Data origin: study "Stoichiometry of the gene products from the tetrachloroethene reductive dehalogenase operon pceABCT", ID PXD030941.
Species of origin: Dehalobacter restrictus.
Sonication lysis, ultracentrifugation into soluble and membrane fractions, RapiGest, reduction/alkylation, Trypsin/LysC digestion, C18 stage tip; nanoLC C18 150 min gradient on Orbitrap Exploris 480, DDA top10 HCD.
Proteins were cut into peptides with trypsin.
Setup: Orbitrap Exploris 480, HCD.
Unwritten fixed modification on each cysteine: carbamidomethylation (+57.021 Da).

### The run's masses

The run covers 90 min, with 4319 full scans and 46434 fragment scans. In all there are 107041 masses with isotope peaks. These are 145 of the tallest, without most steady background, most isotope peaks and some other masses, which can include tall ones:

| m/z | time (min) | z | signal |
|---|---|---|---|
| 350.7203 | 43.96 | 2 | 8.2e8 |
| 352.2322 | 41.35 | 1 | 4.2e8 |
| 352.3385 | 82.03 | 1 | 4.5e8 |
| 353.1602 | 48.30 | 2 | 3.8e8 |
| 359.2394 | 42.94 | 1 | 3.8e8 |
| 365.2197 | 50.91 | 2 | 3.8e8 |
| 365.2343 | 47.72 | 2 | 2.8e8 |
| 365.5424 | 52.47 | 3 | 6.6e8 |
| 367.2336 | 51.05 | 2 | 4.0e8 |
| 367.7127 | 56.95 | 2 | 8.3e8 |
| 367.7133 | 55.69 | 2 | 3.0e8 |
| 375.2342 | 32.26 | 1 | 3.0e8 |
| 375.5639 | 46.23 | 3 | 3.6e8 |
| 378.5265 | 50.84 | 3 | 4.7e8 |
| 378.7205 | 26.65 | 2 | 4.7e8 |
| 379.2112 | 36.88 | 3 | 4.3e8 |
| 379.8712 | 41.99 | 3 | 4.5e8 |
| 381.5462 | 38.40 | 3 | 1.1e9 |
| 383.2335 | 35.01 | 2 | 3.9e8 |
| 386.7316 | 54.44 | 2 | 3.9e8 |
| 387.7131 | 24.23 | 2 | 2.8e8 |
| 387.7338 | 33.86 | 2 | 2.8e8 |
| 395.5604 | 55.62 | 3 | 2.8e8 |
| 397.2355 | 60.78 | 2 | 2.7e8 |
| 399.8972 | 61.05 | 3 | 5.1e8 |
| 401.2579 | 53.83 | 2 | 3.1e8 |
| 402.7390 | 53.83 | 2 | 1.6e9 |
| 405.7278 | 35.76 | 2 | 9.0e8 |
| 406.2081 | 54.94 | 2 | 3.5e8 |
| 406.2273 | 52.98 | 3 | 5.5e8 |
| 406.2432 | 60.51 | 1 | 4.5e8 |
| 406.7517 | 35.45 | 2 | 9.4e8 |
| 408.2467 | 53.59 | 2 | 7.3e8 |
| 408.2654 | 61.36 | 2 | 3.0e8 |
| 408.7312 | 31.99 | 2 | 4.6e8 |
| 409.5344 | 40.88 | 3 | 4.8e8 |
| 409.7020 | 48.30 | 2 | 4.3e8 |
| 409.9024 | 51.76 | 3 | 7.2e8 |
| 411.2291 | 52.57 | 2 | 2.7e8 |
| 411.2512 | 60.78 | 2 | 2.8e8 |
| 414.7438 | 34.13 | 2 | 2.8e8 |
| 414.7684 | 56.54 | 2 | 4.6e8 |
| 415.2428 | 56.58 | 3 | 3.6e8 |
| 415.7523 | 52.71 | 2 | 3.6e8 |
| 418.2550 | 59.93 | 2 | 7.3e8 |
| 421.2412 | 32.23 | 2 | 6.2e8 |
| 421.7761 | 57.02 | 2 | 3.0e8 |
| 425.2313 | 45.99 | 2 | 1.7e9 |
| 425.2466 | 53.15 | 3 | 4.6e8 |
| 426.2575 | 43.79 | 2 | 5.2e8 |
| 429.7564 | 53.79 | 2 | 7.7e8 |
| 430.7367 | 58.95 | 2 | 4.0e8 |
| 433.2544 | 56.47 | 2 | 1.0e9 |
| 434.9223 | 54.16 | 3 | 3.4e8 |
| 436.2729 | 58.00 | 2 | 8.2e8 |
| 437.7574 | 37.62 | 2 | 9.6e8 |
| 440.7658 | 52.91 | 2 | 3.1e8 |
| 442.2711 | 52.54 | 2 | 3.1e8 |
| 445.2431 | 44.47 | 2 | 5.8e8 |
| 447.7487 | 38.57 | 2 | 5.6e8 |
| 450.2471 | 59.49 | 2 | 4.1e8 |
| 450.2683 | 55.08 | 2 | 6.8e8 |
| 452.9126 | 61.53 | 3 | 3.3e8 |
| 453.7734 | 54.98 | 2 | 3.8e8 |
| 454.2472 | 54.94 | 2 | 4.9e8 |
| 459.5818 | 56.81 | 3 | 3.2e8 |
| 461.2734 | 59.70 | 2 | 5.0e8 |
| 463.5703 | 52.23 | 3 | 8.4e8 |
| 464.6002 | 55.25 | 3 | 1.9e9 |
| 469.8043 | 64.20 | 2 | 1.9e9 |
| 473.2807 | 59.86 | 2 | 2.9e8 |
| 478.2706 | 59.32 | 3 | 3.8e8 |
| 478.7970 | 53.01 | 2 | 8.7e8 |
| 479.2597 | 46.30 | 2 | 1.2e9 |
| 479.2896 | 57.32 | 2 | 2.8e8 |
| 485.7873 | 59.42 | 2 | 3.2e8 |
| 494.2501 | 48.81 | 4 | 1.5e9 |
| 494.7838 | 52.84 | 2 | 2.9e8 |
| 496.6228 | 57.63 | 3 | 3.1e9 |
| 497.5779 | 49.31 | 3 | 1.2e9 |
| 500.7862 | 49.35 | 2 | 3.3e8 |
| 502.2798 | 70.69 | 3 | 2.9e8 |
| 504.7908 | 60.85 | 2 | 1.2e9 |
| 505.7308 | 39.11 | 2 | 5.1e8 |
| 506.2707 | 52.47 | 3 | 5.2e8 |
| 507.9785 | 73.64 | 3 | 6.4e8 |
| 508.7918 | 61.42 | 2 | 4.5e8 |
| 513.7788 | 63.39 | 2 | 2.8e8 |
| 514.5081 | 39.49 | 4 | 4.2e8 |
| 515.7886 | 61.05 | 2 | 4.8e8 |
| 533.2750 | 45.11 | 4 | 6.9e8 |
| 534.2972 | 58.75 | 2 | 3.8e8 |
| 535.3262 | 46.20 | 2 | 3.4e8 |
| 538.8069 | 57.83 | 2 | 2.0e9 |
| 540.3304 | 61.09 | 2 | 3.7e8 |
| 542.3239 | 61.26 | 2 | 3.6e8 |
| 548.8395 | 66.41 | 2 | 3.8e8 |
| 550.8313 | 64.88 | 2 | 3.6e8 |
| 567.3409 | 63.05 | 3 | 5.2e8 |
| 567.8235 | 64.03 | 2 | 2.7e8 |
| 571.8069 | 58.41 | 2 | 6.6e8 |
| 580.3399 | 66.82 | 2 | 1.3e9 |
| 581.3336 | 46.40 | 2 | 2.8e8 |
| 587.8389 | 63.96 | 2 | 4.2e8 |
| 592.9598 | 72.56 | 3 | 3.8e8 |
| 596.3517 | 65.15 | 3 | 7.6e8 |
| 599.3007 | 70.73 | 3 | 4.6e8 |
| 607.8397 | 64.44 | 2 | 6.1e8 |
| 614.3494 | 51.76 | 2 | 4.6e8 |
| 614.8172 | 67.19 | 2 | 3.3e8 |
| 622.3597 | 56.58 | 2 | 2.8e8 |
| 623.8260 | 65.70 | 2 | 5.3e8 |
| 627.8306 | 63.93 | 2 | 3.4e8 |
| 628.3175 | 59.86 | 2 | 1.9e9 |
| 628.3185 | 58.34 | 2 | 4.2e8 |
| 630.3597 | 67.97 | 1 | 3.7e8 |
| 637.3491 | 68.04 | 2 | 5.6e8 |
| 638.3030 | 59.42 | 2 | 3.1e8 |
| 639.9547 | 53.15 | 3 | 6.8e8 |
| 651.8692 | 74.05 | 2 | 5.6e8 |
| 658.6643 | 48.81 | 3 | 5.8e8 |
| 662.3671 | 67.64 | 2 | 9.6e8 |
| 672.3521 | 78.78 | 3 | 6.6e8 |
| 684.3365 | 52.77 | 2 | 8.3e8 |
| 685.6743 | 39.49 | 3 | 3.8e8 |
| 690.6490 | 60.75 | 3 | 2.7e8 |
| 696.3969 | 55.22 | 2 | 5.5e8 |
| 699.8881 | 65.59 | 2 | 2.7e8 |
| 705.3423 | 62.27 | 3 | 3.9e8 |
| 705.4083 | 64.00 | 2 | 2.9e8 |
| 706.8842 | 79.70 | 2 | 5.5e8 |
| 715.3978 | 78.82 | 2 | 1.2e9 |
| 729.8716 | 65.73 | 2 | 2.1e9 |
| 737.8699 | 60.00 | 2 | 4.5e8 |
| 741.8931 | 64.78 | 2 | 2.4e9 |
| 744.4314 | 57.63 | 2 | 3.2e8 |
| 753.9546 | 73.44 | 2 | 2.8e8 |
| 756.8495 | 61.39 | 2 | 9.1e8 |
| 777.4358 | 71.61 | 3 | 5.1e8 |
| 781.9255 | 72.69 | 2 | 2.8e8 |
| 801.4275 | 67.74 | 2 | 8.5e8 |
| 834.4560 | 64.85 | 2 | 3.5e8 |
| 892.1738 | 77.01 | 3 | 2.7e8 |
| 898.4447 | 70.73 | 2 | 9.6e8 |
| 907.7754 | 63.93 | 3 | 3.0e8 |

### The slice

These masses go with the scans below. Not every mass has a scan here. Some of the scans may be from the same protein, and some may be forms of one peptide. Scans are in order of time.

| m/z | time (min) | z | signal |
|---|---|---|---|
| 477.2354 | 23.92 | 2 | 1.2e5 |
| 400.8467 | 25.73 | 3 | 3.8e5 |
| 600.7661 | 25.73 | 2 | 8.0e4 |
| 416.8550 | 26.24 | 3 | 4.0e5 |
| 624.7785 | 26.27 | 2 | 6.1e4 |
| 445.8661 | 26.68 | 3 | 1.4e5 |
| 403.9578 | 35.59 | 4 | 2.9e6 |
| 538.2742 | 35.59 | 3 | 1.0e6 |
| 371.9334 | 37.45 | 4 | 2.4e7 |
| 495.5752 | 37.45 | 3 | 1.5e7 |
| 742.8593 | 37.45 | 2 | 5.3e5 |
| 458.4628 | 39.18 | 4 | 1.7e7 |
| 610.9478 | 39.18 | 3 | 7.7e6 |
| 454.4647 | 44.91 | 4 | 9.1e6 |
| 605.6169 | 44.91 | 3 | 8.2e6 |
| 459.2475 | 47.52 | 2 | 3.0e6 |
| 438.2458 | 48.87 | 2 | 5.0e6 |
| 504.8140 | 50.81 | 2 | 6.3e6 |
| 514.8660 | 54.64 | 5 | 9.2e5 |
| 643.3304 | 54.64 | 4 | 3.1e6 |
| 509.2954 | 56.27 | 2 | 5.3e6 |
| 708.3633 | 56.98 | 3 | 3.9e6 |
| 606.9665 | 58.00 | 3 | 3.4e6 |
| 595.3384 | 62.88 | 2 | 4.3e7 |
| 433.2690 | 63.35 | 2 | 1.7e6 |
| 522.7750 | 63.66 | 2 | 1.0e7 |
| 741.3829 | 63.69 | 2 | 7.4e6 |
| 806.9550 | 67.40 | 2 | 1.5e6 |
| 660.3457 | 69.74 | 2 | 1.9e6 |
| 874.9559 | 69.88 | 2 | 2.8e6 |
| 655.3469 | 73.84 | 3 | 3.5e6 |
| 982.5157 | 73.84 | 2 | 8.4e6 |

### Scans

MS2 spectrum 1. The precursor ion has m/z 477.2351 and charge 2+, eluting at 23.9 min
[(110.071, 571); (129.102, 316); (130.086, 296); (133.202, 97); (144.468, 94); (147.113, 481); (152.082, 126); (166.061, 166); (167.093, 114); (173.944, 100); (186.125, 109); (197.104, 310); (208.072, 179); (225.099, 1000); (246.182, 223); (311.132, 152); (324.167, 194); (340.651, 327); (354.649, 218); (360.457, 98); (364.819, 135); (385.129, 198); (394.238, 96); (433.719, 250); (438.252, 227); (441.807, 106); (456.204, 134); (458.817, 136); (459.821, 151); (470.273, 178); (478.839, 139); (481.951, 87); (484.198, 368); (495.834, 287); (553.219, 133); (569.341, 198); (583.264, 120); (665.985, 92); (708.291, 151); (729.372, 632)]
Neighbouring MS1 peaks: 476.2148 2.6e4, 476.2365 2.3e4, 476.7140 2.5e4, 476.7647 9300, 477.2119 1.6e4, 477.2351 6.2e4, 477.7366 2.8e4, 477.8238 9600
Annotation:
- y(1), 147.113
- y(2), 246.182
- y(4), 470.273
- y(5), 569.341
- y(6), 729.372
- y(7)(2+), 433.719
- b(2), 225.099
- b(3), 385.129
- b(4), 484.198
- b(6), 708.291
- b(6)(2+), 354.649
- y(1)-H2O, 129.102
- y(1)-NH3, 130.086
- b(5)-H2O, 553.219
- a(2), 197.104
- a(4), 456.204
- internal VSH, 324.167
- Imm-H, 110.071
Leading candidate: SHCVSHVK, 99%
From: Heavy metal transport/detoxification protein (GQ588_12605, A0A857DLE6)

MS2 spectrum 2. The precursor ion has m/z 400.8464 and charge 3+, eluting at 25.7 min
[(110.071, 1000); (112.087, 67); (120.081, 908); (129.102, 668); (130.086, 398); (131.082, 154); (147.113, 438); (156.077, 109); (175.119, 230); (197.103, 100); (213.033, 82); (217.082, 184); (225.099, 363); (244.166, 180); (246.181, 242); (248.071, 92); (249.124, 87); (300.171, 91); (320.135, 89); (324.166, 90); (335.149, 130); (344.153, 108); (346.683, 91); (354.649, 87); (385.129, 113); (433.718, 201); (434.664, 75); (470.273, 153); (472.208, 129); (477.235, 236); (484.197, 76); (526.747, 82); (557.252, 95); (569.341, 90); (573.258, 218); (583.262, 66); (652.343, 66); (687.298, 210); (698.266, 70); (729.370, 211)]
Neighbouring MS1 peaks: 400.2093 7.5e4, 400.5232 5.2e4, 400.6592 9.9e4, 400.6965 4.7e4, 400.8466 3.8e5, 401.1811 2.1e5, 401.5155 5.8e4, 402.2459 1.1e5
Relative to scan 1, this peptide measures about 247.06 Da heavier. Shared peaks include that scan's y(1), y(2), y(4), y(5), y(6) and y(7)(2+).
Annotation:
- y(1), 147.113
- y(2), 246.181
- y(4), 470.273
- y(5), 569.341
- y(6), 729.370
- y(7)(2+), 433.718
- y(8)(2+), 477.235
- y(9)(2+), 557.252
- b(2), 248.071
- y(1)-H2O, 129.102
- y(1)-NH3, 130.086
- internal VSH, 324.166
- internal CSH, 385.129
- internal SHCV, 484.197
- Imm-H, 110.071
Leading candidate: SCSHCVSHVK, 99%
From: Heavy metal transport/detoxification protein (GQ588_12605, A0A857DLE6)

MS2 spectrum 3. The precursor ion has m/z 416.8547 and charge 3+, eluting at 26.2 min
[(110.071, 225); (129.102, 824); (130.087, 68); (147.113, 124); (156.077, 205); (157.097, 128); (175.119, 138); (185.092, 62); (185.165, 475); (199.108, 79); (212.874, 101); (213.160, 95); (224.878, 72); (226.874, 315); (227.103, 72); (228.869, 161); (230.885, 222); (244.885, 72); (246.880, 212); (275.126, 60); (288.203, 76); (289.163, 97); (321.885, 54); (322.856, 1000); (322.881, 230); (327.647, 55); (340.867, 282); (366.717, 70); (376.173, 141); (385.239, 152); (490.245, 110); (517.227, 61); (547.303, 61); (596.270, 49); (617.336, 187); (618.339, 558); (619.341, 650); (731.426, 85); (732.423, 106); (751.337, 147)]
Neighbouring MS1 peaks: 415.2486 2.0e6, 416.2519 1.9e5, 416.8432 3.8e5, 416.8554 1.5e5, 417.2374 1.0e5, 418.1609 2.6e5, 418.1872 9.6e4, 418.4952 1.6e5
Annotation:
- y(1), 156.077
- y(4), 517.227
- y(5)(2+), 327.647
- y(6), 751.337
- y(6)(2+), 376.173
- y(10)(2+), 596.270
- b(2), 157.097
- y(2)-H2O, 275.126
- a(2), 129.102
- Imm-H, 110.071
Leading candidate: GVDPEPHSHHH, 95%
From: Uncharacterized protein (GQ588_12670, A0A857DL29)

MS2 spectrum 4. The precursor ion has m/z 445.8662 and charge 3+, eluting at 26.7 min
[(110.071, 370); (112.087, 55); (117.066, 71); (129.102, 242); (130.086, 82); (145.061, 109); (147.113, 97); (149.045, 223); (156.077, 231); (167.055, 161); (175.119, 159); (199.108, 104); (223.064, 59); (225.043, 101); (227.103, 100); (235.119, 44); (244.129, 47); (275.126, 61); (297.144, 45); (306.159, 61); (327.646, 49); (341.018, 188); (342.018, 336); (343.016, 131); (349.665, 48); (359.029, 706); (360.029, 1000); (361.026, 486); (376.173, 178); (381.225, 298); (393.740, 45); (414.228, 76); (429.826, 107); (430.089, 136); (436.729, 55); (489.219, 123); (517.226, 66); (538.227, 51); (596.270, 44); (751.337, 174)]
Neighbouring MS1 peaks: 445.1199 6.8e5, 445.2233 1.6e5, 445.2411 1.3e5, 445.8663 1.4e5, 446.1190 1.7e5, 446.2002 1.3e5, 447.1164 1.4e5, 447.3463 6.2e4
Relative to scan 3, this peptide measures about 87.03 Da heavier. Shared peaks include that scan's y(1), y(4), y(5)(2+), y(6), y(6)(2+) and y(10)(2+). Shifted by that mass: that scan's b(2) to 244.129 (b(3) here).
Annotation:
- y(1), 156.077
- y(4), 517.226
- y(5)(2+), 327.646
- y(6), 751.337
- y(6)(2+), 376.173
- y(8)(2+), 489.219
- y(10)(2+), 596.270
- b(2), 145.061
- b(3), 244.129
- y(2)-H2O, 275.126
- a(2), 117.066
- Imm-H, 110.071
Leading candidate: SGVDPEPHSHHH, 99%
From: Uncharacterized protein (GQ588_12670, A0A857DL29)

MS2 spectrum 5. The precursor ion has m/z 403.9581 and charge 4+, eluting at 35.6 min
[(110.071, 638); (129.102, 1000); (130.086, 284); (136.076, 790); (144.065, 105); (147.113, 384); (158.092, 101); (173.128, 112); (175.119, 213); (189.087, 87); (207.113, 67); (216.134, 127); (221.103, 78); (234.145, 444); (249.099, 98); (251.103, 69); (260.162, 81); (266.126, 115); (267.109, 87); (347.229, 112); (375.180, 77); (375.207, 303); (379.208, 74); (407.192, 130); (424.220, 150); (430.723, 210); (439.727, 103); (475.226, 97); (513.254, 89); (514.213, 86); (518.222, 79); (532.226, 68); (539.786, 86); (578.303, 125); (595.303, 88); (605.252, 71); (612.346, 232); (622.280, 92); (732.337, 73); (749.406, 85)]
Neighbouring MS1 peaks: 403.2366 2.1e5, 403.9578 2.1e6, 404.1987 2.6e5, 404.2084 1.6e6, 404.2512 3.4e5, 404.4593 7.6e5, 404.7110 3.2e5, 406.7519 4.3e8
Annotation:
- y(1), 147.113
- y(2), 234.145
- y(3), 347.229
- y(6), 612.346
- y(7), 749.406
- y(7)(2+), 375.207
- y(8)(2+), 439.727
- y(10)(2+), 539.786
- b(3), 407.192
- b(5), 622.280
- y(1)-H2O, 129.102
- y(1)-NH3, 130.086
- y(2)-H2O, 216.134
- y(8)-H2O(2+), 430.723
- y(11)-NH3(2+), 595.303
- b(4)-NH3, 518.222
- b(5)-NH3, 605.252
- internal EH-H2O, 249.099
- internal HGA, 266.126
- internal EH, 267.109
- internal GAHI, 379.208
- Imm-H, 110.071
- Imm-Y, 136.076
Leading candidate: KYDQSIEHGAHISK, 99%
From: Ribosome-binding factor A (rbfA, A0A857DHW8)

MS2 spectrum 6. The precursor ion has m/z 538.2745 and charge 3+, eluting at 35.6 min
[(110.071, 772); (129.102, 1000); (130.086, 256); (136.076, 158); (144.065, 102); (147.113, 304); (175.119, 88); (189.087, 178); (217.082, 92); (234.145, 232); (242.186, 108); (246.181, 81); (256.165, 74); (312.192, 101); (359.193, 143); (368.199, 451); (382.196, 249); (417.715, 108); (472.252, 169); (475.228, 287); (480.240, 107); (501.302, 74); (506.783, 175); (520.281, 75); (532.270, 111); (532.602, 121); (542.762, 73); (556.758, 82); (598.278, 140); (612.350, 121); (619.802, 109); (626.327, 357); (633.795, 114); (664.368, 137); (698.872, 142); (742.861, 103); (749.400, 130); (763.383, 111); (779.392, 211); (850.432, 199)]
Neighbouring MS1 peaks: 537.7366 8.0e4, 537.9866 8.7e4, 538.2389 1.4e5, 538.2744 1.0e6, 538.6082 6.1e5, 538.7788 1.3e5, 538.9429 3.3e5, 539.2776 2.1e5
The same neutral mass as scan 5, in a different charge state and at about the same time. The peaks in common include scan 5's y(1), y(2), y(6) and y(7).
Annotation:
- y(1), 147.113
- y(2), 234.145
- y(6), 612.350
- y(7), 749.400
- y(13)(2+), 742.861
- b(11)(2+), 633.795
- y(1)-H2O, 129.102
- y(1)-NH3, 130.086
- b(10)-NH3(2+), 556.758
- parent-H2O(3+), 532.270
- parent-NH3(3+), 532.602
- Imm-H, 110.071
- Imm-Y, 136.076
Leading candidate: KYDQSIEHGAHISK, 90%
From: Ribosome-binding factor A (rbfA, A0A857DHW8)

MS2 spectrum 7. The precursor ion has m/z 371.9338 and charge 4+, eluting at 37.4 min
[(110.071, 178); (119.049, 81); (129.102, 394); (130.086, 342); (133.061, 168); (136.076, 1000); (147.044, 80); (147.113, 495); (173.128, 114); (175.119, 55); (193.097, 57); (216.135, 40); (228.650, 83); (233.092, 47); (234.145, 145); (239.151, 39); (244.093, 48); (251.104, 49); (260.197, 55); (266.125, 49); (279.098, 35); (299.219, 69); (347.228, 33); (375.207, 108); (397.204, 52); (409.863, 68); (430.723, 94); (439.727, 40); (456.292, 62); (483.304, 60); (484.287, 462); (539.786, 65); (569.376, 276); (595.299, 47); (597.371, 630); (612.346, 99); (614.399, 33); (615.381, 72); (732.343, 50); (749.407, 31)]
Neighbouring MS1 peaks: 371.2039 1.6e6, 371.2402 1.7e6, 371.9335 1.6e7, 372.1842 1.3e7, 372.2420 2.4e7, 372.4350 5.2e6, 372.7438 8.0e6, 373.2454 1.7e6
Compared with scan 6, this peptide measures about 128.10 Da lighter. Recurring here: scan 6's y(1), y(2), y(6) and y(7).
Annotation:
- y(1), 147.113
- y(2), 234.145
- y(3), 347.228
- y(4), 484.287
- y(6), 612.346
- y(7), 749.407
- y(7)(2+), 375.207
- y(8)(2+), 439.727
- y(10)(2+), 539.786
- b(2), 279.098
- y(1)-H2O, 129.102
- y(1)-NH3, 130.086
- y(2)-H2O, 216.135
- y(8)-H2O(2+), 430.723
- y(11)-NH3(2+), 595.299
- a(2), 251.104
- internal DQ, 244.093
- internal HGA, 266.125
- Imm-H, 110.071
- Imm-Y, 136.076
Leading candidate: YDQSIEHGAHISK, 99%
From: Ribosome-binding factor A (rbfA, A0A857DHW8)

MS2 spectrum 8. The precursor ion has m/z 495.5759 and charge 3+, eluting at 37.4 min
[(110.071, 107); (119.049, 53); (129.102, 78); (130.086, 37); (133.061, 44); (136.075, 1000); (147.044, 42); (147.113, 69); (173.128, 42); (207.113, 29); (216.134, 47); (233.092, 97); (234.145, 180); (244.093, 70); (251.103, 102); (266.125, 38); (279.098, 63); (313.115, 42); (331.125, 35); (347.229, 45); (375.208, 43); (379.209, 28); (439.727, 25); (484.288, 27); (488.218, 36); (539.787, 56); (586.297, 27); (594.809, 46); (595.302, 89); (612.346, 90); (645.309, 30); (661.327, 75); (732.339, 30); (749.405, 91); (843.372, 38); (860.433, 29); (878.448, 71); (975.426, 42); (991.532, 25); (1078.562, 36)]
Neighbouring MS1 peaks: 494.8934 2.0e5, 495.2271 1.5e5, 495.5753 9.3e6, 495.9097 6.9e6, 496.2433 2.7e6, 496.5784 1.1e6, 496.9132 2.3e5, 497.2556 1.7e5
The same neutral mass as scan 7, in a different charge state and at about the same time. Recurring here: that scan's y(2), y(3), y(4), y(6), y(7), y(7)(2+), y(8)(2+) and y(10)(2+).
Annotation:
- y(1), 147.113
- y(2), 234.145
- y(3), 347.229
- y(4), 484.288
- y(6), 612.346
- y(7), 749.405
- y(7)(2+), 375.208
- y(8), 878.448
- y(8)(2+), 439.727
- y(9), 991.532
- y(10), 1078.562
- y(10)(2+), 539.787
- y(12)(2+), 661.327
- b(2), 279.098
- y(1)-H2O, 129.102
- y(1)-NH3, 130.086
- y(2)-H2O, 216.134
- y(8)-H2O, 860.433
- y(11)-H2O(2+), 594.809
- y(11)-NH3(2+), 595.302
- a(2), 251.103
- internal DQ, 244.093
- internal HGA, 266.125
- internal DQS-H2O, 313.115
- internal DQS, 331.125
- internal GAHI, 379.209
- Imm-H, 110.071
- Imm-Y, 136.075
Leading candidate: YDQSIEHGAHISK, 99%
From: Ribosome-binding factor A (rbfA, A0A857DHW8)

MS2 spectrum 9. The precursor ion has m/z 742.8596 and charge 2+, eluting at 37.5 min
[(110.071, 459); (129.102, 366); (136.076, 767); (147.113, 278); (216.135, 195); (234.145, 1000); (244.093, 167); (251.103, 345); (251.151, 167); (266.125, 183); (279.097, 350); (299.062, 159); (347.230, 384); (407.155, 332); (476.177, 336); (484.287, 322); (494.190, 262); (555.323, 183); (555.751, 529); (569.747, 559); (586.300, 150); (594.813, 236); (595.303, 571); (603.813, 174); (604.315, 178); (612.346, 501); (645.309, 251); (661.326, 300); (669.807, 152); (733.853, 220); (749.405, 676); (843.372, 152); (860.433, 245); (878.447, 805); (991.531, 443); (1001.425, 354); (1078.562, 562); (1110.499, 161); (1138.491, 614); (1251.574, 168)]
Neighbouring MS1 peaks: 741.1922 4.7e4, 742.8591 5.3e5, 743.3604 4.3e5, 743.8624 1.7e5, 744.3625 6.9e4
Same neutral mass as scan 8, in a different charge state and at about the same time. The peaks in common include that scan's y(3), y(4), y(6), y(7), y(8), y(9), y(10) and y(12)(2+).
Annotation:
- y(1), 147.113
- y(2), 234.145
- y(3), 347.230
- y(4), 484.287
- y(5), 555.323
- y(6), 612.346
- y(7), 749.405
- y(8), 878.447
- y(9), 991.531
- y(10), 1078.562
- y(11)(2+), 603.813
- y(12)(2+), 661.326
- b(2), 279.097
- b(3), 407.155
- b(4), 494.190
- b(9), 1001.425
- b(10), 1138.491
- b(10)(2+), 569.747
- b(11), 1251.574
- b(12)(2+), 669.807
- y(1)-H2O, 129.102
- y(2)-H2O, 216.135
- y(8)-H2O, 860.433
- y(11)-H2O(2+), 594.813
- y(11)-NH3(2+), 595.303
- b(4)-H2O, 476.177
- a(2), 251.103
- a(10), 1110.499
- parent-H2O(2+), 733.853
- internal DQ, 244.093
- internal HI, 251.151
- internal HGA, 266.125
- Imm-H, 110.071
- Imm-Y, 136.076
- y(11)(2+) 13C, 604.315
Leading candidate: YDQSIEHGAHISK, 99%
From: Ribosome-binding factor A (rbfA, A0A857DHW8)

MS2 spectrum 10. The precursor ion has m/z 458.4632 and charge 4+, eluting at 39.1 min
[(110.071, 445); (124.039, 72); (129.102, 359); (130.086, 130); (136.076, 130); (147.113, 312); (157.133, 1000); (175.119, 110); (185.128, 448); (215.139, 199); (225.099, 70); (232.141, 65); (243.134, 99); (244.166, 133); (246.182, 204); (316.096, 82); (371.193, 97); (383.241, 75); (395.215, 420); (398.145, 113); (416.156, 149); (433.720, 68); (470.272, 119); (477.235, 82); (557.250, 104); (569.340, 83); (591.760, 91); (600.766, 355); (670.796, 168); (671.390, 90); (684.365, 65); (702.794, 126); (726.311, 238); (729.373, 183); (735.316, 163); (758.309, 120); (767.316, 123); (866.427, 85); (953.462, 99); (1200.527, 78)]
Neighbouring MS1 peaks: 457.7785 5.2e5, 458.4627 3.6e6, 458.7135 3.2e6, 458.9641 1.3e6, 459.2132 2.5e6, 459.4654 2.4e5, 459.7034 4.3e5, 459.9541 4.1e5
Against scan 2, this peptide measures about 630.31 Da heavier. Recurring here: that scan's y(1), y(2), y(4), y(5), y(6), y(7)(2+), y(8)(2+) and y(9)(2+).
Annotation:
- y(1), 147.113
- y(2), 246.182
- y(3), 383.241
- y(4), 470.272
- y(5), 569.340
- y(6), 729.373
- y(7), 866.427
- y(7)(2+), 433.720
- y(8), 953.462
- y(8)(2+), 477.235
- y(9)(2+), 557.250
- y(10), 1200.527
- y(10)(2+), 600.766
- y(12)(2+), 702.794
- y(13)(2+), 767.316
- b(2), 185.128
- y(1)-H2O, 129.102
- y(1)-NH3, 130.086
- y(10)-H2O(2+), 591.760
- y(12)-CH4SO(2+), 670.796
- y(13)-CH4SO(2+), 735.316
- y(13)-H2O(2+), 758.309
- a(2), 157.133
- internal IE-CO, 215.139
- internal SH, 225.099
- internal IE, 243.134
- internal AIEG, 371.193
- Imm-H, 110.071
Leading candidate: IAIEGM(ox)SCSHCVSHVK, 99%
From: Heavy metal transport/detoxification protein (GQ588_12605, A0A857DLE6)

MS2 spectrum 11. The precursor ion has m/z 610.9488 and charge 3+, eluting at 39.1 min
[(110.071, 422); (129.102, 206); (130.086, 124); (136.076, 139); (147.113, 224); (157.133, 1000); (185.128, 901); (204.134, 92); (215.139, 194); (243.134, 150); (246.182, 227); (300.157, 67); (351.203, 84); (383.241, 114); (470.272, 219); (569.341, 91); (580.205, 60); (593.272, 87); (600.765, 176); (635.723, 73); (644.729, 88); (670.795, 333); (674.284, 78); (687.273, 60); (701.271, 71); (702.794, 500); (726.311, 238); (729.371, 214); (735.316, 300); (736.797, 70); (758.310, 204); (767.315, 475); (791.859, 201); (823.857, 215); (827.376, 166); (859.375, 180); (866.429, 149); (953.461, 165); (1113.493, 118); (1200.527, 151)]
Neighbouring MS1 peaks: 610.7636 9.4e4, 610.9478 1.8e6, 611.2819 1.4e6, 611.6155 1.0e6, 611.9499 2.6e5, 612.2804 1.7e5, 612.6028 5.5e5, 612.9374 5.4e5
Same neutral mass as scan 10, at another charge and at about the same time. Recurring here: scan 10's y(5), y(6), y(7), y(8), y(10), y(10)(2+), y(12)(2+) and y(13)(2+).
Annotation:
- y(1), 147.113
- y(2), 246.182
- y(3), 383.241
- y(4), 470.272
- y(5), 569.341
- y(6), 729.371
- y(7), 866.429
- y(8), 953.461
- y(9), 1113.493
- y(10), 1200.527
- y(10)(2+), 600.765
- y(11)(2+), 674.284
- y(12)(2+), 702.794
- y(13)(2+), 767.315
- y(14)(2+), 823.857
- y(15)(2+), 859.375
- b(2), 185.128
- y(1)-H2O, 129.102
- y(1)-NH3, 130.086
- y(12)-CH4SO(2+), 670.795
- y(13)-CH4SO(2+), 735.316
- y(13)-H2O(2+), 758.310
- y(14)-CH4SO(2+), 791.859
- y(15)-CH4SO(2+), 827.376
- a(2), 157.133
- internal IE-CO, 215.139
- internal IE, 243.134
- internal IEG, 300.157
- Imm-H, 110.071
Leading candidate: IAIEGM(ox)SCSHCVSHVK, 99%
From: Heavy metal transport/detoxification protein (GQ588_12605, A0A857DLE6)

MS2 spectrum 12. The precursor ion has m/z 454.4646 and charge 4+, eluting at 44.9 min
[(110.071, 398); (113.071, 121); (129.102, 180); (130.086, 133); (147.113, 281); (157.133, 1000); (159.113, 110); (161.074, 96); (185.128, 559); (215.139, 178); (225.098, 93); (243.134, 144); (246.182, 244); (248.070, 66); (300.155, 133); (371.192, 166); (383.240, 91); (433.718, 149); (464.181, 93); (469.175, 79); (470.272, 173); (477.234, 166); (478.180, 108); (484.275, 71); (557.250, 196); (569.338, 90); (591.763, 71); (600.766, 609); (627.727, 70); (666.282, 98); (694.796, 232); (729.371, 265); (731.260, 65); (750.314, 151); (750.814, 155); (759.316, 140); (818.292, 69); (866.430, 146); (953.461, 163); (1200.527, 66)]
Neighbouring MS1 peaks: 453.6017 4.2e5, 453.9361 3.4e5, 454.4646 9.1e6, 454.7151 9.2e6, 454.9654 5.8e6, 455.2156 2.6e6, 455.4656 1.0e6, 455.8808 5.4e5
Relative to scan 10, this peptide measures about 15.99 Da lighter. Recurring here: that scan's y(6), y(7), y(7)(2+), y(8), y(8)(2+), y(9)(2+), y(10) and y(10)(2+). Shifted by that mass, divided by the ion's charge: that scan's y(12)(2+) to 694.796, y(13)(2+) to 759.316.
Annotation:
- y(1), 147.113
- y(2), 246.182
- y(3), 383.240
- y(4), 470.272
- y(5), 569.338
- y(6), 729.371
- y(7), 866.430
- y(7)(2+), 433.718
- y(8), 953.461
- y(8)(2+), 477.234
- y(9)(2+), 557.250
- y(10), 1200.527
- y(10)(2+), 600.766
- y(11)(2+), 666.282
- y(12)(2+), 694.796
- y(13)(2+), 759.316
- b(2), 185.128
- b(5), 484.275
- y(1)-H2O, 129.102
- y(1)-NH3, 130.086
- y(10)-H2O(2+), 591.763
- y(13)-H2O(2+), 750.314
- a(2), 157.133
- internal IE-CO, 215.139
- internal SH, 225.098
- internal IE, 243.134
- internal SC, 248.070
- internal IEG, 300.155
- internal AIEG, 371.192
- Imm-H, 110.071
- y(13)-H2O(2+) 13C, 750.814
Leading candidate: IAIEGMSCSHCVSHVK, 99%
From: Heavy metal transport/detoxification protein (GQ588_12605, A0A857DLE6)

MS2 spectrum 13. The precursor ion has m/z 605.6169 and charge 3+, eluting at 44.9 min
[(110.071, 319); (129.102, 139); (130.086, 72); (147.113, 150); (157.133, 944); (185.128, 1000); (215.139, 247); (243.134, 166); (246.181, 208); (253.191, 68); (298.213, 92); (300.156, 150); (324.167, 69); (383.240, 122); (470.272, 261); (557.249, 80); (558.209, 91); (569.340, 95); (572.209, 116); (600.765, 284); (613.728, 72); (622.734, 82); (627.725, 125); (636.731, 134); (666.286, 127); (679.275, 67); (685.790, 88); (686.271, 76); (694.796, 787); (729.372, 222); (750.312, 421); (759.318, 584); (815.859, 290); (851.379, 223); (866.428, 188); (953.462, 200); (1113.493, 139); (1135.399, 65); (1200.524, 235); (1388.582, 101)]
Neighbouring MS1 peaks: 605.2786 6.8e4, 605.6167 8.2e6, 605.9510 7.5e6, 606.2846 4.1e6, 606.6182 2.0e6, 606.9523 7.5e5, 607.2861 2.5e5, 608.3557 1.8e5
Same neutral mass as scan 12, at another charge and at about the same time. The peaks in common include that scan's y(7), y(8), y(9)(2+), y(10), y(10)(2+), y(11)(2+), y(12)(2+) and y(13)(2+).
Annotation:
- y(1), 147.113
- y(2), 246.181
- y(3), 383.240
- y(4), 470.272
- y(5), 569.340
- y(6), 729.372
- y(7), 866.428
- y(8), 953.462
- y(9), 1113.493
- y(9)(2+), 557.249
- y(10), 1200.524
- y(10)(2+), 600.765
- y(11)(2+), 666.286
- y(12), 1388.582
- y(12)(2+), 694.796
- y(13)(2+), 759.318
- y(14)(2+), 815.859
- y(15)(2+), 851.379
- b(2), 185.128
- b(3), 298.213
- y(1)-H2O, 129.102
- y(1)-NH3, 130.086
- y(12)-H2O(2+), 685.790
- y(13)-H2O(2+), 750.312
- a(2), 157.133
- internal IE-CO, 215.139
- internal IE, 243.134
- internal IEG, 300.156
- internal VSH, 324.167
- Imm-H, 110.071
Leading candidate: IAIEGMSCSHCVSHVK, 99%
From: Heavy metal transport/detoxification protein (GQ588_12605, A0A857DLE6)

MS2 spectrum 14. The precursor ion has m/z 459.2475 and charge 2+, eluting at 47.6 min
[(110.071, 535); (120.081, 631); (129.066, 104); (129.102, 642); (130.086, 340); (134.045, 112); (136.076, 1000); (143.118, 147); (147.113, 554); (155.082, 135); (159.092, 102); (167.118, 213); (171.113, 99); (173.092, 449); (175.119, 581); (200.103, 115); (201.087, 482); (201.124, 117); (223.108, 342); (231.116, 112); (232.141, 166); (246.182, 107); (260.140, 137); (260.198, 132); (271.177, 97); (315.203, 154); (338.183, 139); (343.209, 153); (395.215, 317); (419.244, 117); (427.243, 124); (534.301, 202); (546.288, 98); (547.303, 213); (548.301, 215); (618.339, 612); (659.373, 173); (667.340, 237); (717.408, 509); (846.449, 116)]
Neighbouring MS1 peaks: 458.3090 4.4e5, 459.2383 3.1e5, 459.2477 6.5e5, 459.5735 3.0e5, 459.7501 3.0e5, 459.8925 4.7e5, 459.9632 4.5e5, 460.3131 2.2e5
Annotation:
- y(1), 175.119
- y(3), 419.244
- y(4), 547.303
- y(5), 618.339
- y(6), 717.408
- y(7), 846.449
- b(2), 201.087
- y(2)-NH3, 271.177
- a(2), 173.092
Leading candidate: AEVAQMIR, 98%
From: Ribosome-binding factor A (rbfA, A0A857DHW8)

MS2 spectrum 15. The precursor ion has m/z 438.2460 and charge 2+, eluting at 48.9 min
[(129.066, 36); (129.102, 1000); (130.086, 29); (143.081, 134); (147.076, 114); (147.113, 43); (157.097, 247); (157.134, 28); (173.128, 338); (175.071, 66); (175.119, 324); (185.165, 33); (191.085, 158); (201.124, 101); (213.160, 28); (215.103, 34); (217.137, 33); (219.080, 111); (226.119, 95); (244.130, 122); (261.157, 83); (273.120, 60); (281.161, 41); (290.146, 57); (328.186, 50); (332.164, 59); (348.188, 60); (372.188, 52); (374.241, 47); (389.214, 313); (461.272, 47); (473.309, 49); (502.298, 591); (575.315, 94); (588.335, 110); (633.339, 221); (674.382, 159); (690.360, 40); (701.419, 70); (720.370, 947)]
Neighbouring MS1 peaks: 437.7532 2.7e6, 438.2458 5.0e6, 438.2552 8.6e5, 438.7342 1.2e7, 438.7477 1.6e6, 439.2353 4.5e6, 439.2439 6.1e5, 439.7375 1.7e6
Annotation:
- y(1), 147.113
- y(2), 261.157
- y(3), 374.241
- y(4), 473.309
- y(5), 588.335
- y(6), 701.419
- b(2), 175.071
- y(1)-H2O, 129.102
- y(1)-NH3, 130.086
- y(2)-NH3, 244.130
- a(2), 147.076
Leading candidate: SSLDVLNK, 90%
From: Ribosome-binding factor A (rbfA, A0A857DHW8)
Probable second peptide in the scan: GVSMIVDR (2+, m/z 438.73): b(2) 157.097, y(1) 175.119, y(2) 290.146, y(3) 389.214, y(4) 502.298, y(5) 633.339, y(6) 720.370

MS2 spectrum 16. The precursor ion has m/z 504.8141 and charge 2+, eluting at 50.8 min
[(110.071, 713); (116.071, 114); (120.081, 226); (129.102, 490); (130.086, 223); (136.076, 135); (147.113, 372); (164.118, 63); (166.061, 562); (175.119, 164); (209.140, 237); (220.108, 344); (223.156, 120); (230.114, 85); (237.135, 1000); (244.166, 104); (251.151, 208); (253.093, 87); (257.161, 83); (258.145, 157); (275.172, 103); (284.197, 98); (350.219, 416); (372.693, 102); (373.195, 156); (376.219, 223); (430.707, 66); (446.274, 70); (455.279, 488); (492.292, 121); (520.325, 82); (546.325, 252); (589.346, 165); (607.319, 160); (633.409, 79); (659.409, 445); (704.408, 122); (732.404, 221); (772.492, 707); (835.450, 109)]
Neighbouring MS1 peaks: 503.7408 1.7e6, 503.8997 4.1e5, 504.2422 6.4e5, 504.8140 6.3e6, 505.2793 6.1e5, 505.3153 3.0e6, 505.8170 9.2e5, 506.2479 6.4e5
Annotation:
- y(1), 147.113
- y(2), 275.172
- y(3), 376.219
- y(5), 546.325
- y(6), 659.409
- y(7), 772.492
- y(8)(2+), 455.279
- b(2), 237.135
- b(3), 350.219
- b(5), 520.325
- b(6), 633.409
- y(1)-H2O, 129.102
- y(1)-NH3, 130.086
- y(2)-H2O, 257.161
- y(2)-NH3, 258.145
- y(8)-H2O(2+), 446.274
- a(2), 209.140
- internal HL-CO, 223.156
- internal TQ, 230.114
- internal HL, 251.151
- internal LLG, 284.197
- Imm-H, 110.071
Leading candidate: VHLLGLTQK, 99%
From: HTH-type transcriptional regulator SarZ (GQ588_03825, A0A857DHY4)

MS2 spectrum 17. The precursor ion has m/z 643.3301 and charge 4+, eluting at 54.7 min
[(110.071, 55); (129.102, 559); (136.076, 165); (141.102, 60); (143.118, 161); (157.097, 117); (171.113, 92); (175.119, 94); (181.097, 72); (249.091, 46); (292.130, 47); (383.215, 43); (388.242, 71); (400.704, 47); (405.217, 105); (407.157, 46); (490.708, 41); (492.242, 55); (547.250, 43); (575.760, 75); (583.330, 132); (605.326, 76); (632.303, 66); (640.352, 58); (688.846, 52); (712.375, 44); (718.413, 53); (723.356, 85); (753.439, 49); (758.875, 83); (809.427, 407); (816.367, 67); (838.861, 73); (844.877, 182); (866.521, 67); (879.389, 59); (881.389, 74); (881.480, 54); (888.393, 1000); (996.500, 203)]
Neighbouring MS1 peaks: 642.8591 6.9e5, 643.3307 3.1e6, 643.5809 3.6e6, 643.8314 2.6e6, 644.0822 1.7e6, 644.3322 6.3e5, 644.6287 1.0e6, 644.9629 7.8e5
Annotation:
- y(1), 175.119
- y(3), 383.215
- y(5), 583.330
- y(6), 712.375
- y(7), 809.427
- y(7)(2+), 405.217
- b(2), 171.113
- b(10)(2+), 575.760
- b(11)(2+), 632.303
- b(12)(2+), 688.846
- b(13)-H2O(2+), 723.356
- b(14)-H2O(2+), 758.875
- a(2), 143.118
- Imm-H, 110.071
Leading candidate: AVIMCDSHHVILSAVQPETVAHR, 90%
From: Putative regulatory protein GQ588_11170 (GQ588_11170, A0A857DL91)

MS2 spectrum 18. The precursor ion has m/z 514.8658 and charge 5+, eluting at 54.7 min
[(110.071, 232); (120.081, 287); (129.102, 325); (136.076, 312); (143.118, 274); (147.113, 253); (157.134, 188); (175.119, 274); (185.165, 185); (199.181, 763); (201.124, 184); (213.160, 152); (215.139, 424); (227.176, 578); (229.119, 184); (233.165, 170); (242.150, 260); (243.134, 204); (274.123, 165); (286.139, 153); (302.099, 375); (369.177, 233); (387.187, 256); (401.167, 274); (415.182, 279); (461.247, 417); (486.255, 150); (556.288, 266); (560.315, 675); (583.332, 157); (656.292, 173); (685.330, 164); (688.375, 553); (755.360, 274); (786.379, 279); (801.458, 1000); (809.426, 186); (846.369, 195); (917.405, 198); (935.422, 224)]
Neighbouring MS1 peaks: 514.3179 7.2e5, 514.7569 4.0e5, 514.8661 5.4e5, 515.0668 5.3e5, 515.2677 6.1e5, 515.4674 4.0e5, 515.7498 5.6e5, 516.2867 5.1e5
The same neutral mass as scan 17, at another charge and at about the same time. The peaks in common include scan 17's y(1), y(5) and y(7).
Annotation:
- y(1), 175.119
- y(5), 583.332
- y(7), 809.426
- a(2), 143.118
- Imm-H, 110.071
Leading candidate: AVIMCDSHHVILSAVQPETVAHR, 60% / something unlisted, 40%
From: Putative regulatory protein GQ588_11170 (GQ588_11170, A0A857DL91), if the peptide is right

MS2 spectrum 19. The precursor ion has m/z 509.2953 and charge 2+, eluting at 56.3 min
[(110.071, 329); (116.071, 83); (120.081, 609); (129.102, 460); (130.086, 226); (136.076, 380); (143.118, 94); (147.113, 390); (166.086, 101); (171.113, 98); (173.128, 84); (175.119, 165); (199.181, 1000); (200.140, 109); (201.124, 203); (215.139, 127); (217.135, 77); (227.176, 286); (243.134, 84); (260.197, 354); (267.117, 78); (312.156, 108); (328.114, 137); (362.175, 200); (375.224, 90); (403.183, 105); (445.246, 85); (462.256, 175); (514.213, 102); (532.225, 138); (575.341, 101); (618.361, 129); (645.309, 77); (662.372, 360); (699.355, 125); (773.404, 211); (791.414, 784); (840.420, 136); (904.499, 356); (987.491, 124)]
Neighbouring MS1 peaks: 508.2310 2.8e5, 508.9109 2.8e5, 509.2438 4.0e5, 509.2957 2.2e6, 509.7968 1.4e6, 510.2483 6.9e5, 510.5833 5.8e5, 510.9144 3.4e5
Annotation:
- y(1), 147.113
- y(2), 260.197
- y(3), 375.224
- y(4), 462.256
- y(5), 575.341
- y(6), 662.372
- y(7), 791.414
- y(8), 904.499
- b(2), 227.176
- y(1)-H2O, 129.102
- y(1)-NH3, 130.086
- y(7)-H2O, 773.404
- a(2), 199.181
- internal SL-CO, 173.128
- internal SL, 201.124
- internal LE-CO, 215.139
- internal LE, 243.134
- internal SLSD, 403.183
Leading candidate: ILESLSDIK, 99%
From: Heavy metal transport/detoxification protein (GQ588_12605, A0A857DLE6)

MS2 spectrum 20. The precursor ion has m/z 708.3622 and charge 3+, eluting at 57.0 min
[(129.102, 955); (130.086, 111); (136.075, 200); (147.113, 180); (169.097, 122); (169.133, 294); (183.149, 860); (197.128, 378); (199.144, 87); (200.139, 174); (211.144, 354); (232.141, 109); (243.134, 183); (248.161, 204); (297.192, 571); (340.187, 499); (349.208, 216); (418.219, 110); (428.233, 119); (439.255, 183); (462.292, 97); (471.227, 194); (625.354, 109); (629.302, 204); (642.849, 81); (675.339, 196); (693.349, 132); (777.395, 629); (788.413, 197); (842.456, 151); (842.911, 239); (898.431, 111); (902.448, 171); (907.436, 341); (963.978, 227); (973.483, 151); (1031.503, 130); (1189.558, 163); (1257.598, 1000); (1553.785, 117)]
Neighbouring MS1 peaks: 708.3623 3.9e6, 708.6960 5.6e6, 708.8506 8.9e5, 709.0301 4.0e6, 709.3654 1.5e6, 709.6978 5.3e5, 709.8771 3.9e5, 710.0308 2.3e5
Annotation: none made
Leading candidate: no reliable match

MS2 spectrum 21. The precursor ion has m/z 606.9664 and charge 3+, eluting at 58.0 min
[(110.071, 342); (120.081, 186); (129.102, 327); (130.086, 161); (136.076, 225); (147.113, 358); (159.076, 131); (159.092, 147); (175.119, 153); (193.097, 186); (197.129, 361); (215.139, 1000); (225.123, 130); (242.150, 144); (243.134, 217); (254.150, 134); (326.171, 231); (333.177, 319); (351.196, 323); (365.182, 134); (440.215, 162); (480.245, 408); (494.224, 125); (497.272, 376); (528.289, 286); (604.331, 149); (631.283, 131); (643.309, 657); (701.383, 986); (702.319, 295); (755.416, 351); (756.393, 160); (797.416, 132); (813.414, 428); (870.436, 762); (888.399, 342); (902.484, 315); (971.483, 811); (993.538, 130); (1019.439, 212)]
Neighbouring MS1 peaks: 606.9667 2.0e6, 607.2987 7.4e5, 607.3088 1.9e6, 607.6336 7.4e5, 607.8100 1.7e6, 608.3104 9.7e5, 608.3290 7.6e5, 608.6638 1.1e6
Annotation:
- y(1), 147.113
- y(6), 604.331
- y(7), 701.383
- y(7)(2+), 351.196
- b(6), 631.283
- b(7), 702.319
- b(8), 888.399
- b(9), 1019.439
- y(1)-H2O, 129.102
- y(1)-NH3, 130.086
- Imm-H, 110.071
- Imm-Y, 136.076
- Imm-W, 159.092
Leading candidate: STYHAAAWMVPAESGLK, 90%
From: Uncharacterized protein (GQ588_12670, A0A857DL29)
Probable second peptide in the scan: ELTGGIYFGEK (2+, m/z 607.31): b(2) 243.134, y(3) 333.177, y(4) 480.245, y(5) 643.309, y(6) 756.393, y(7) 813.414, y(8) 870.436, y(9) 971.483

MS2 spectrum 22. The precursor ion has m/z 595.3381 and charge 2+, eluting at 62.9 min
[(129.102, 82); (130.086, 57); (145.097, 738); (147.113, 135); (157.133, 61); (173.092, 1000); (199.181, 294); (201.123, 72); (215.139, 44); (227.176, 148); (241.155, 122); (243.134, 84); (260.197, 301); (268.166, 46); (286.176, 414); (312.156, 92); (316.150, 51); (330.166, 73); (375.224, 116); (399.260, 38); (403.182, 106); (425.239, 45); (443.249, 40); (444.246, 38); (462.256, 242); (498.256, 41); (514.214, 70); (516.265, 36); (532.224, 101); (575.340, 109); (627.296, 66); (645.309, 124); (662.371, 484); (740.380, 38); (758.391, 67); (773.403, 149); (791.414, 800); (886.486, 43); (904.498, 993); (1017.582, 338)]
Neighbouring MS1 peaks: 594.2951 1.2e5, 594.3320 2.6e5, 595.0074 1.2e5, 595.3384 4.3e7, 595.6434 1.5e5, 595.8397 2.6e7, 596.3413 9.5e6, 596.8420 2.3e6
Against scan 19, the neutral mass is about 172.09 Da heavier. Recurring here: scan 19's y(1), y(2), y(3), y(4), y(5), y(6), y(7) and y(8). Moved by the same mass: scan 19's b(2) to 399.260 (b(4) here).
Annotation:
- y(1), 147.113
- y(2), 260.197
- y(3), 375.224
- y(4), 462.256
- y(5), 575.340
- y(6), 662.371
- y(7), 791.414
- y(8), 904.498
- y(9), 1017.582
- b(2), 173.092
- b(3), 286.176
- b(4), 399.260
- y(1)-H2O, 129.102
- y(1)-NH3, 130.086
- y(4)-H2O, 444.246
- y(7)-H2O, 773.403
- y(8)-H2O, 886.486
- b(3)-H2O, 268.166
- a(2), 145.097
- internal IL-CO, 199.181
- internal SL, 201.123
- internal LE-CO, 215.139
- internal IL, 227.176
- internal LE, 243.134
- internal LES-H2O, 312.156
- internal LSD, 316.150
- internal LES, 330.166
- internal SLSD, 403.182
- internal ILES, 443.249
Leading candidate: TAILESLSDIK, 99%
From: Heavy metal transport/detoxification protein (GQ588_12605, A0A857DLE6)

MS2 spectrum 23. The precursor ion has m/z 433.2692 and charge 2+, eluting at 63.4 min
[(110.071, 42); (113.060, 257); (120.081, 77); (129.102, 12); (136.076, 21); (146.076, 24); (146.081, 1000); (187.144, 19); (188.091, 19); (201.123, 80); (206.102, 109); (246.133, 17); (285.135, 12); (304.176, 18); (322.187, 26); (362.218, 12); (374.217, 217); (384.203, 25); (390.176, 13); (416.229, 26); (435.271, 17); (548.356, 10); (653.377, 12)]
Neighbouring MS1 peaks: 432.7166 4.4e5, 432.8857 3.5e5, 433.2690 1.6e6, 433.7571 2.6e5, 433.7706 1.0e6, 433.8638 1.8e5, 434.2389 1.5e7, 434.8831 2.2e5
Annotation: none made
Leading candidate: no confident match

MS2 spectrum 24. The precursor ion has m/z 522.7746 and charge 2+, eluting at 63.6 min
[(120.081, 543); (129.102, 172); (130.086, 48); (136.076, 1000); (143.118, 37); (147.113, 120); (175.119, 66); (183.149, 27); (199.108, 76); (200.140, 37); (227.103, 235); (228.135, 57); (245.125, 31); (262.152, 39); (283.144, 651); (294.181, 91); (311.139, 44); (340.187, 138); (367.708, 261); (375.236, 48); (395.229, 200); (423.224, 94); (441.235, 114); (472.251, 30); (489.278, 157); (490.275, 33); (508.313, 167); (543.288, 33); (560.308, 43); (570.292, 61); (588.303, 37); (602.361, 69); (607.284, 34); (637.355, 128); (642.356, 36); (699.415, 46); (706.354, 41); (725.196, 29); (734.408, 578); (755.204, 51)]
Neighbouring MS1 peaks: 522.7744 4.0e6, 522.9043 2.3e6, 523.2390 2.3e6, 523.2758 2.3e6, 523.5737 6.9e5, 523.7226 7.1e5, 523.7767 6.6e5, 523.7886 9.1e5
Annotation:
- y(1), 147.113
- y(2), 294.181
- y(3), 395.229
- y(4), 508.313
- y(5), 637.355
- y(6), 734.408
- y(6)(2+), 367.708
- b(2), 311.139
- y(1)-H2O, 129.102
- y(1)-NH3, 130.086
- a(2), 283.144
- internal PE-CO, 199.108
- internal PE, 227.103
- internal PEI, 340.187
- internal PEIT, 441.235
- internal PEITF, 588.303
- Imm-F, 120.081
- Imm-Y, 136.076
Leading candidate: YFPEITFK, 99%
From: Ribosome-binding factor A (rbfA, A0A857DHW8)

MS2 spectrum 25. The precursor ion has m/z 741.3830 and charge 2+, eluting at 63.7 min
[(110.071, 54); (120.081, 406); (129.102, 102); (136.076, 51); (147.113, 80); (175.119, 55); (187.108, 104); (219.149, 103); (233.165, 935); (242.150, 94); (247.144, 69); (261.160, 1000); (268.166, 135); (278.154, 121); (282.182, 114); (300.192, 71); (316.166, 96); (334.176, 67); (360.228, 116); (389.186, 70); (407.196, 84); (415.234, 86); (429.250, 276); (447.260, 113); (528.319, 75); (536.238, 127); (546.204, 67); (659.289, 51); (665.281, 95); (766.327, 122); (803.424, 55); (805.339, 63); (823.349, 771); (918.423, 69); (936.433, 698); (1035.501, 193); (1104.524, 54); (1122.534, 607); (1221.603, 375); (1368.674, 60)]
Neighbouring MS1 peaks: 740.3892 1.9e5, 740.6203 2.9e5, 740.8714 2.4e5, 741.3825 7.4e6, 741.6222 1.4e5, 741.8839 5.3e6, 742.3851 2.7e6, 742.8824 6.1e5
Annotation:
- y(1), 147.113
- y(2), 278.154
- y(3), 407.196
- y(4), 536.238
- y(5), 665.281
- y(6), 766.327
- y(7), 823.349
- y(8), 936.433
- y(9), 1035.501
- y(10), 1122.534
- y(11), 1221.603
- y(12), 1368.674
- b(2), 261.160
- b(3), 360.228
- b(4), 447.260
- y(1)-H2O, 129.102
- y(3)-H2O, 389.186
- y(7)-H2O, 805.339
- y(8)-H2O, 918.423
- y(10)-H2O, 1104.524
- b(4)-H2O, 429.250
- b(5)-H2O, 528.319
- a(2), 233.165
- internal VS, 187.108
- internal FV-CO, 219.149
- internal FV, 247.144
- internal SVL-H2O, 282.182
- internal SVL, 300.192
- internal FVS-H2O, 316.166
- internal FVS, 334.176
- Imm-F, 120.081
Leading candidate: IFVSVLGTEEEMK, 99%
From: Ribosome-binding factor A (rbfA, A0A857DHW8)

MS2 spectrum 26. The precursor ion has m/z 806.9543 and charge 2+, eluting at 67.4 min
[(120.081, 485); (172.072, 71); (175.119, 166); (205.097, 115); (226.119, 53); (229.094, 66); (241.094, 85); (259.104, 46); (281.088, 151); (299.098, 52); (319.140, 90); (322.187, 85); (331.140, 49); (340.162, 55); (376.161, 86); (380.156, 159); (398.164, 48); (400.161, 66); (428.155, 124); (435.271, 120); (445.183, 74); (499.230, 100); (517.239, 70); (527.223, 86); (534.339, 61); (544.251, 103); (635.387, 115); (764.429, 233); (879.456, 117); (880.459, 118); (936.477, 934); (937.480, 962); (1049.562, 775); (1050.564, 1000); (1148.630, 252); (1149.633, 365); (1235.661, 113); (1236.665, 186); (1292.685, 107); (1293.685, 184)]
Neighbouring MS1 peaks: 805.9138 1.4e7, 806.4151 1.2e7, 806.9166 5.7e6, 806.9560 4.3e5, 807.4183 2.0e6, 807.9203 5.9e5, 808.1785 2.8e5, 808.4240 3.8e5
Annotation:
- y(1), 175.119
Leading candidate: NLSQEQLAILAGVTR, 30% / something unlisted, 70%
From: Helix-turn-helix domain-containing protein (GQ588_08650, A0A857DJZ5), if the peptide is right
Probable second peptide in the scan: FGNGSVLGDETVLFR (2+, m/z 805.91): b(2) 205.097, b(3) 319.140, y(2) 322.187, b(4) 376.161, y(3) 435.271, y(4) 534.339, y(5) 635.387, y(6) 764.429, y(7) 879.456, y(8) 936.477, y(9) 1049.562, y(10) 1148.630, y(11) 1235.661, y(12) 1292.685

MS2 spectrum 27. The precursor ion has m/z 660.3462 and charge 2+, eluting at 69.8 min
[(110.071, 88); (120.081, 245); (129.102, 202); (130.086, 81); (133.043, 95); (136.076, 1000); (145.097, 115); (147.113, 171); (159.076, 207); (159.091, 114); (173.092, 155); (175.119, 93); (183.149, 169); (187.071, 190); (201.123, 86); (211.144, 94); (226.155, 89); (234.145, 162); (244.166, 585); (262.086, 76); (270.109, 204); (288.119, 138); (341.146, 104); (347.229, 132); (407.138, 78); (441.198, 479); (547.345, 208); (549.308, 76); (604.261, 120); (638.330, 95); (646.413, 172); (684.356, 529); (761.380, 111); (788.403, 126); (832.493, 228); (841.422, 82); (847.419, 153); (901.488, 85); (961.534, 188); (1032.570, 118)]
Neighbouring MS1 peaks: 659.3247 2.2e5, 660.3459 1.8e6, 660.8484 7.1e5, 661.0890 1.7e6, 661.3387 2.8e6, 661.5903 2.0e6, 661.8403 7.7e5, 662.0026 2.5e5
Annotation:
- y(1), 147.113
- y(2), 234.145
- y(3), 347.229
- y(5), 547.345
- y(6), 646.413
- y(7), 832.493
- y(8), 961.534
- y(9), 1032.570
- b(2), 187.071
- b(3), 288.119
- y(1)-H2O, 129.102
- y(1)-NH3, 130.086
- b(3)-H2O, 270.109
- b(4)-H2O, 341.146
- a(2), 159.076
- Imm-W, 159.091
Leading candidate: DATAEWVSIISK, 99%
From: HTH-type transcriptional regulator SarZ (GQ588_03825, A0A857DHY4)
Probable second peptide in the scan: KRPGFSDILTCYTAALYPIDDPK (4+, m/z 661.09): y(2) 244.166, y(6) 684.356, b(7) 788.403, y(7) 847.419, b(8) 901.488

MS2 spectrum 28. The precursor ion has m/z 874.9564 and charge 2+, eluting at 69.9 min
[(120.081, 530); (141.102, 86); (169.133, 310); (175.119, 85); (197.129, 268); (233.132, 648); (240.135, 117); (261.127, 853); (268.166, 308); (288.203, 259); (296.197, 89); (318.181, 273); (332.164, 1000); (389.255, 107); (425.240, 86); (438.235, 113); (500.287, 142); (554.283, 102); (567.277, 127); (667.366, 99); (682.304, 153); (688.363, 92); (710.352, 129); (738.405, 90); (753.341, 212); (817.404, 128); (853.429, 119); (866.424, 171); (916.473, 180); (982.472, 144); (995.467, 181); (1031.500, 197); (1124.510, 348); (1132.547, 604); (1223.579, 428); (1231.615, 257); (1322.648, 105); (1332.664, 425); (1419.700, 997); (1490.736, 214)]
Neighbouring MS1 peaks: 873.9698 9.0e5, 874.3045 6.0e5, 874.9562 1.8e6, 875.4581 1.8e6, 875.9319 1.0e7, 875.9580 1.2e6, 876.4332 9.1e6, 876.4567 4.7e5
Annotation:
- y(1), 175.119
- y(2), 288.203
- y(6), 688.363
- y(7), 817.404
- y(8), 916.473
- y(9), 1031.500
- y(10), 1132.547
- y(11), 1231.615
- y(12), 1332.664
- b(3), 318.181
- b(5)-H2O, 500.287
- Imm-F, 120.081
Leading candidate: LGFVTVTDVEVADDLR, 99%
From: Ribosome-binding factor A (rbfA, A0A857DHW8)
Probable second peptide in the scan: M(ox)IAPVVEELADEYAGK (2+, m/z 875.93): b(2) 261.127, b(3) 332.164, y(4) 438.235, y(5) 567.277, y(6) 682.304, y(7) 753.341, y(8) 866.424, y(9) 995.467, y(10) 1124.510, y(11) 1223.579, y(12) 1322.648, y(13) 1419.700, y(14) 1490.736

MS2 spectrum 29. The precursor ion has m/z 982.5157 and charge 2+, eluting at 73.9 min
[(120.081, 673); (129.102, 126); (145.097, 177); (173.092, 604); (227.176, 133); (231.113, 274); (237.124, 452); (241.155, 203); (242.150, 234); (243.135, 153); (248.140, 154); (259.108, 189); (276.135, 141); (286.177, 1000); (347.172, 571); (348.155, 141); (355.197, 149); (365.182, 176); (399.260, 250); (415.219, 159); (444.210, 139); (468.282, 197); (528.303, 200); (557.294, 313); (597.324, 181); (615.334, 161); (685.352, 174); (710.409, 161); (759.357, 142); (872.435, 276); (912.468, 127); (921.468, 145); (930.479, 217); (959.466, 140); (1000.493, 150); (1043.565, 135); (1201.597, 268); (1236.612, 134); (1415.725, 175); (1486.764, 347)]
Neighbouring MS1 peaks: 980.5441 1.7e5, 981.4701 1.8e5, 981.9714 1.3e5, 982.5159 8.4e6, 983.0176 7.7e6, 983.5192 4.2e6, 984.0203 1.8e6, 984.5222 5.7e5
Against scan 22, the neutral mass is about 774.36 Da heavier. The peaks in common include that scan's b(2), b(3) and b(4). Shifted by that mass: scan 22's y(1) to 921.468 (y(8) here), y(4) to 1236.612 (y(11) here).
Annotation:
- y(2), 237.124
- y(3), 365.182
- y(8), 921.468
- y(11), 1236.612
- b(2), 173.092
- b(3), 286.177
- b(4), 399.260
- b(5), 528.303
- b(6), 615.334
- b(9), 930.479
- b(10), 1043.565
- b(13), 1415.725
- b(14), 1486.764
- y(3)-H2O, 347.172
- y(3)-NH3, 348.155
- b(6)-H2O, 597.324
- b(7)-H2O, 710.409
- b(9)-H2O, 912.468
- a(2), 145.097
- internal IL, 227.176
- internal IQ, 242.150
- internal LE, 243.135
- internal QF-CO, 248.140
- internal QF, 276.135
- internal KDEA, 444.210
- Imm-F, 120.081
Leading candidate: TAILESLSDIKDEAIQFA, 99%
From: Heavy metal transport/detoxification protein (GQ588_12605, A0A857DLE6)

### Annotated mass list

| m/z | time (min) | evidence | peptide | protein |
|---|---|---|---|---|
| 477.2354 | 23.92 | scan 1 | SHCVSHVK | Heavy metal transport/detoxification protein (A0A857DLE6) |
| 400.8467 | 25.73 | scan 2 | SCSHCVSHVK | Heavy metal transport/detoxification protein (A0A857DLE6) |
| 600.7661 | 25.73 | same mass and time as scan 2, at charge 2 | SCSHCVSHVK | Heavy metal transport/detoxification protein (A0A857DLE6) |
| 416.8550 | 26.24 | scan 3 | GVDPEPHSHHH | Uncharacterized protein (A0A857DL29) |
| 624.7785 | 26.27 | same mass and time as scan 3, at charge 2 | GVDPEPHSHHH | Uncharacterized protein (A0A857DL29) |
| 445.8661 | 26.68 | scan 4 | SGVDPEPHSHHH | Uncharacterized protein (A0A857DL29) |
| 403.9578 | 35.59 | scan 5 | KYDQSIEHGAHISK | rbfA |
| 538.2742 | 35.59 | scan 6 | KYDQSIEHGAHISK | rbfA |
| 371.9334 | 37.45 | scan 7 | YDQSIEHGAHISK | rbfA |
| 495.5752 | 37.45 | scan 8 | YDQSIEHGAHISK | rbfA |
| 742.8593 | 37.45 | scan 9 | YDQSIEHGAHISK | rbfA |
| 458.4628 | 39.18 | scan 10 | IAIEGM(ox)SCSHCVSHVK | Heavy metal transport/detoxification protein (A0A857DLE6) |
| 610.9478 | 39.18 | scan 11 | IAIEGM(ox)SCSHCVSHVK | Heavy metal transport/detoxification protein (A0A857DLE6) |
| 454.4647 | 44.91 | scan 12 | IAIEGMSCSHCVSHVK | Heavy metal transport/detoxification protein (A0A857DLE6) |
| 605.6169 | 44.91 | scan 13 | IAIEGMSCSHCVSHVK | Heavy metal transport/detoxification protein (A0A857DLE6) |
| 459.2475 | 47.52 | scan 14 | AEVAQMIR | rbfA |
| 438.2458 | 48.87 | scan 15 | SSLDVLNK | rbfA |
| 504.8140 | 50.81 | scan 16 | VHLLGLTQK | HTH-type transcriptional regulator SarZ (A0A857DHY4) |
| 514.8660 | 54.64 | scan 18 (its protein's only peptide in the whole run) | AVIMCDSHHVILSAVQPETVAHR (uncertain) | Putative regulatory protein GQ588_11170 (A0A857DL91), if the peptide is right (rests on one peptide) |
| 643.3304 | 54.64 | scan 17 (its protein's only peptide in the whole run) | AVIMCDSHHVILSAVQPETVAHR | Putative regulatory protein GQ588_11170 (A0A857DL91) (rests on one peptide) |
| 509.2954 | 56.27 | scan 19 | ILESLSDIK | Heavy metal transport/detoxification protein (A0A857DLE6) |
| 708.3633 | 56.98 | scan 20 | unknown | - |
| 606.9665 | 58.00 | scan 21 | STYHAAAWMVPAESGLK | Uncharacterized protein (A0A857DL29) |
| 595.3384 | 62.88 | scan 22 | TAILESLSDIK | Heavy metal transport/detoxification protein (A0A857DLE6) |
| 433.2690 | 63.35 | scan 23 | unknown | - |
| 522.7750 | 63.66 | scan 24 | YFPEITFK | rbfA |
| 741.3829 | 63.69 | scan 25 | IFVSVLGTEEEMK | rbfA |
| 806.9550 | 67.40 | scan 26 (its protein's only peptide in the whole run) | NLSQEQLAILAGVTR (only a guess) | Helix-turn-helix domain-containing protein (A0A857DJZ5), if the peptide is right (rests on one peptide) |
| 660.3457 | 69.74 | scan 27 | DATAEWVSIISK | HTH-type transcriptional regulator SarZ (A0A857DHY4) |
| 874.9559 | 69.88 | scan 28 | LGFVTVTDVEVADDLR | rbfA |
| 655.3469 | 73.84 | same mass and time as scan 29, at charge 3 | TAILESLSDIKDEAIQFA | Heavy metal transport/detoxification protein (A0A857DLE6) |
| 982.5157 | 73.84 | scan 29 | TAILESLSDIKDEAIQFA | Heavy metal transport/detoxification protein (A0A857DLE6) |

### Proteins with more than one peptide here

- Scans 1, 2, 10, 11, 12, 13, 19, 22 and 29: 6 peptides of Heavy metal transport/detoxification protein (GQ588_12605, A0A857DLE6). These scans cover residues 5-20 and 40-57 of its 71 residues.
- Scans 3, 4 and 21: 3 peptides of Uncharacterized protein (GQ588_12670, A0A857DL29). These scans cover residues 2-18 and 106-117 of its 117 residues.
- Scans 5, 6, 7, 8, 9, 14, 15, 24, 25 and 28: 7 peptides of Ribosome-binding factor A (rbfA, A0A857DHW8). These scans cover residues 15-22, 30-45, 49-69 and 86-106 of its 124 residues.
- Scans 16 and 27: 2 peptides of HTH-type transcriptional regulator SarZ (GQ588_03825, A0A857DHY4). These scans cover residues 95-103 and 113-124 of its 155 residues.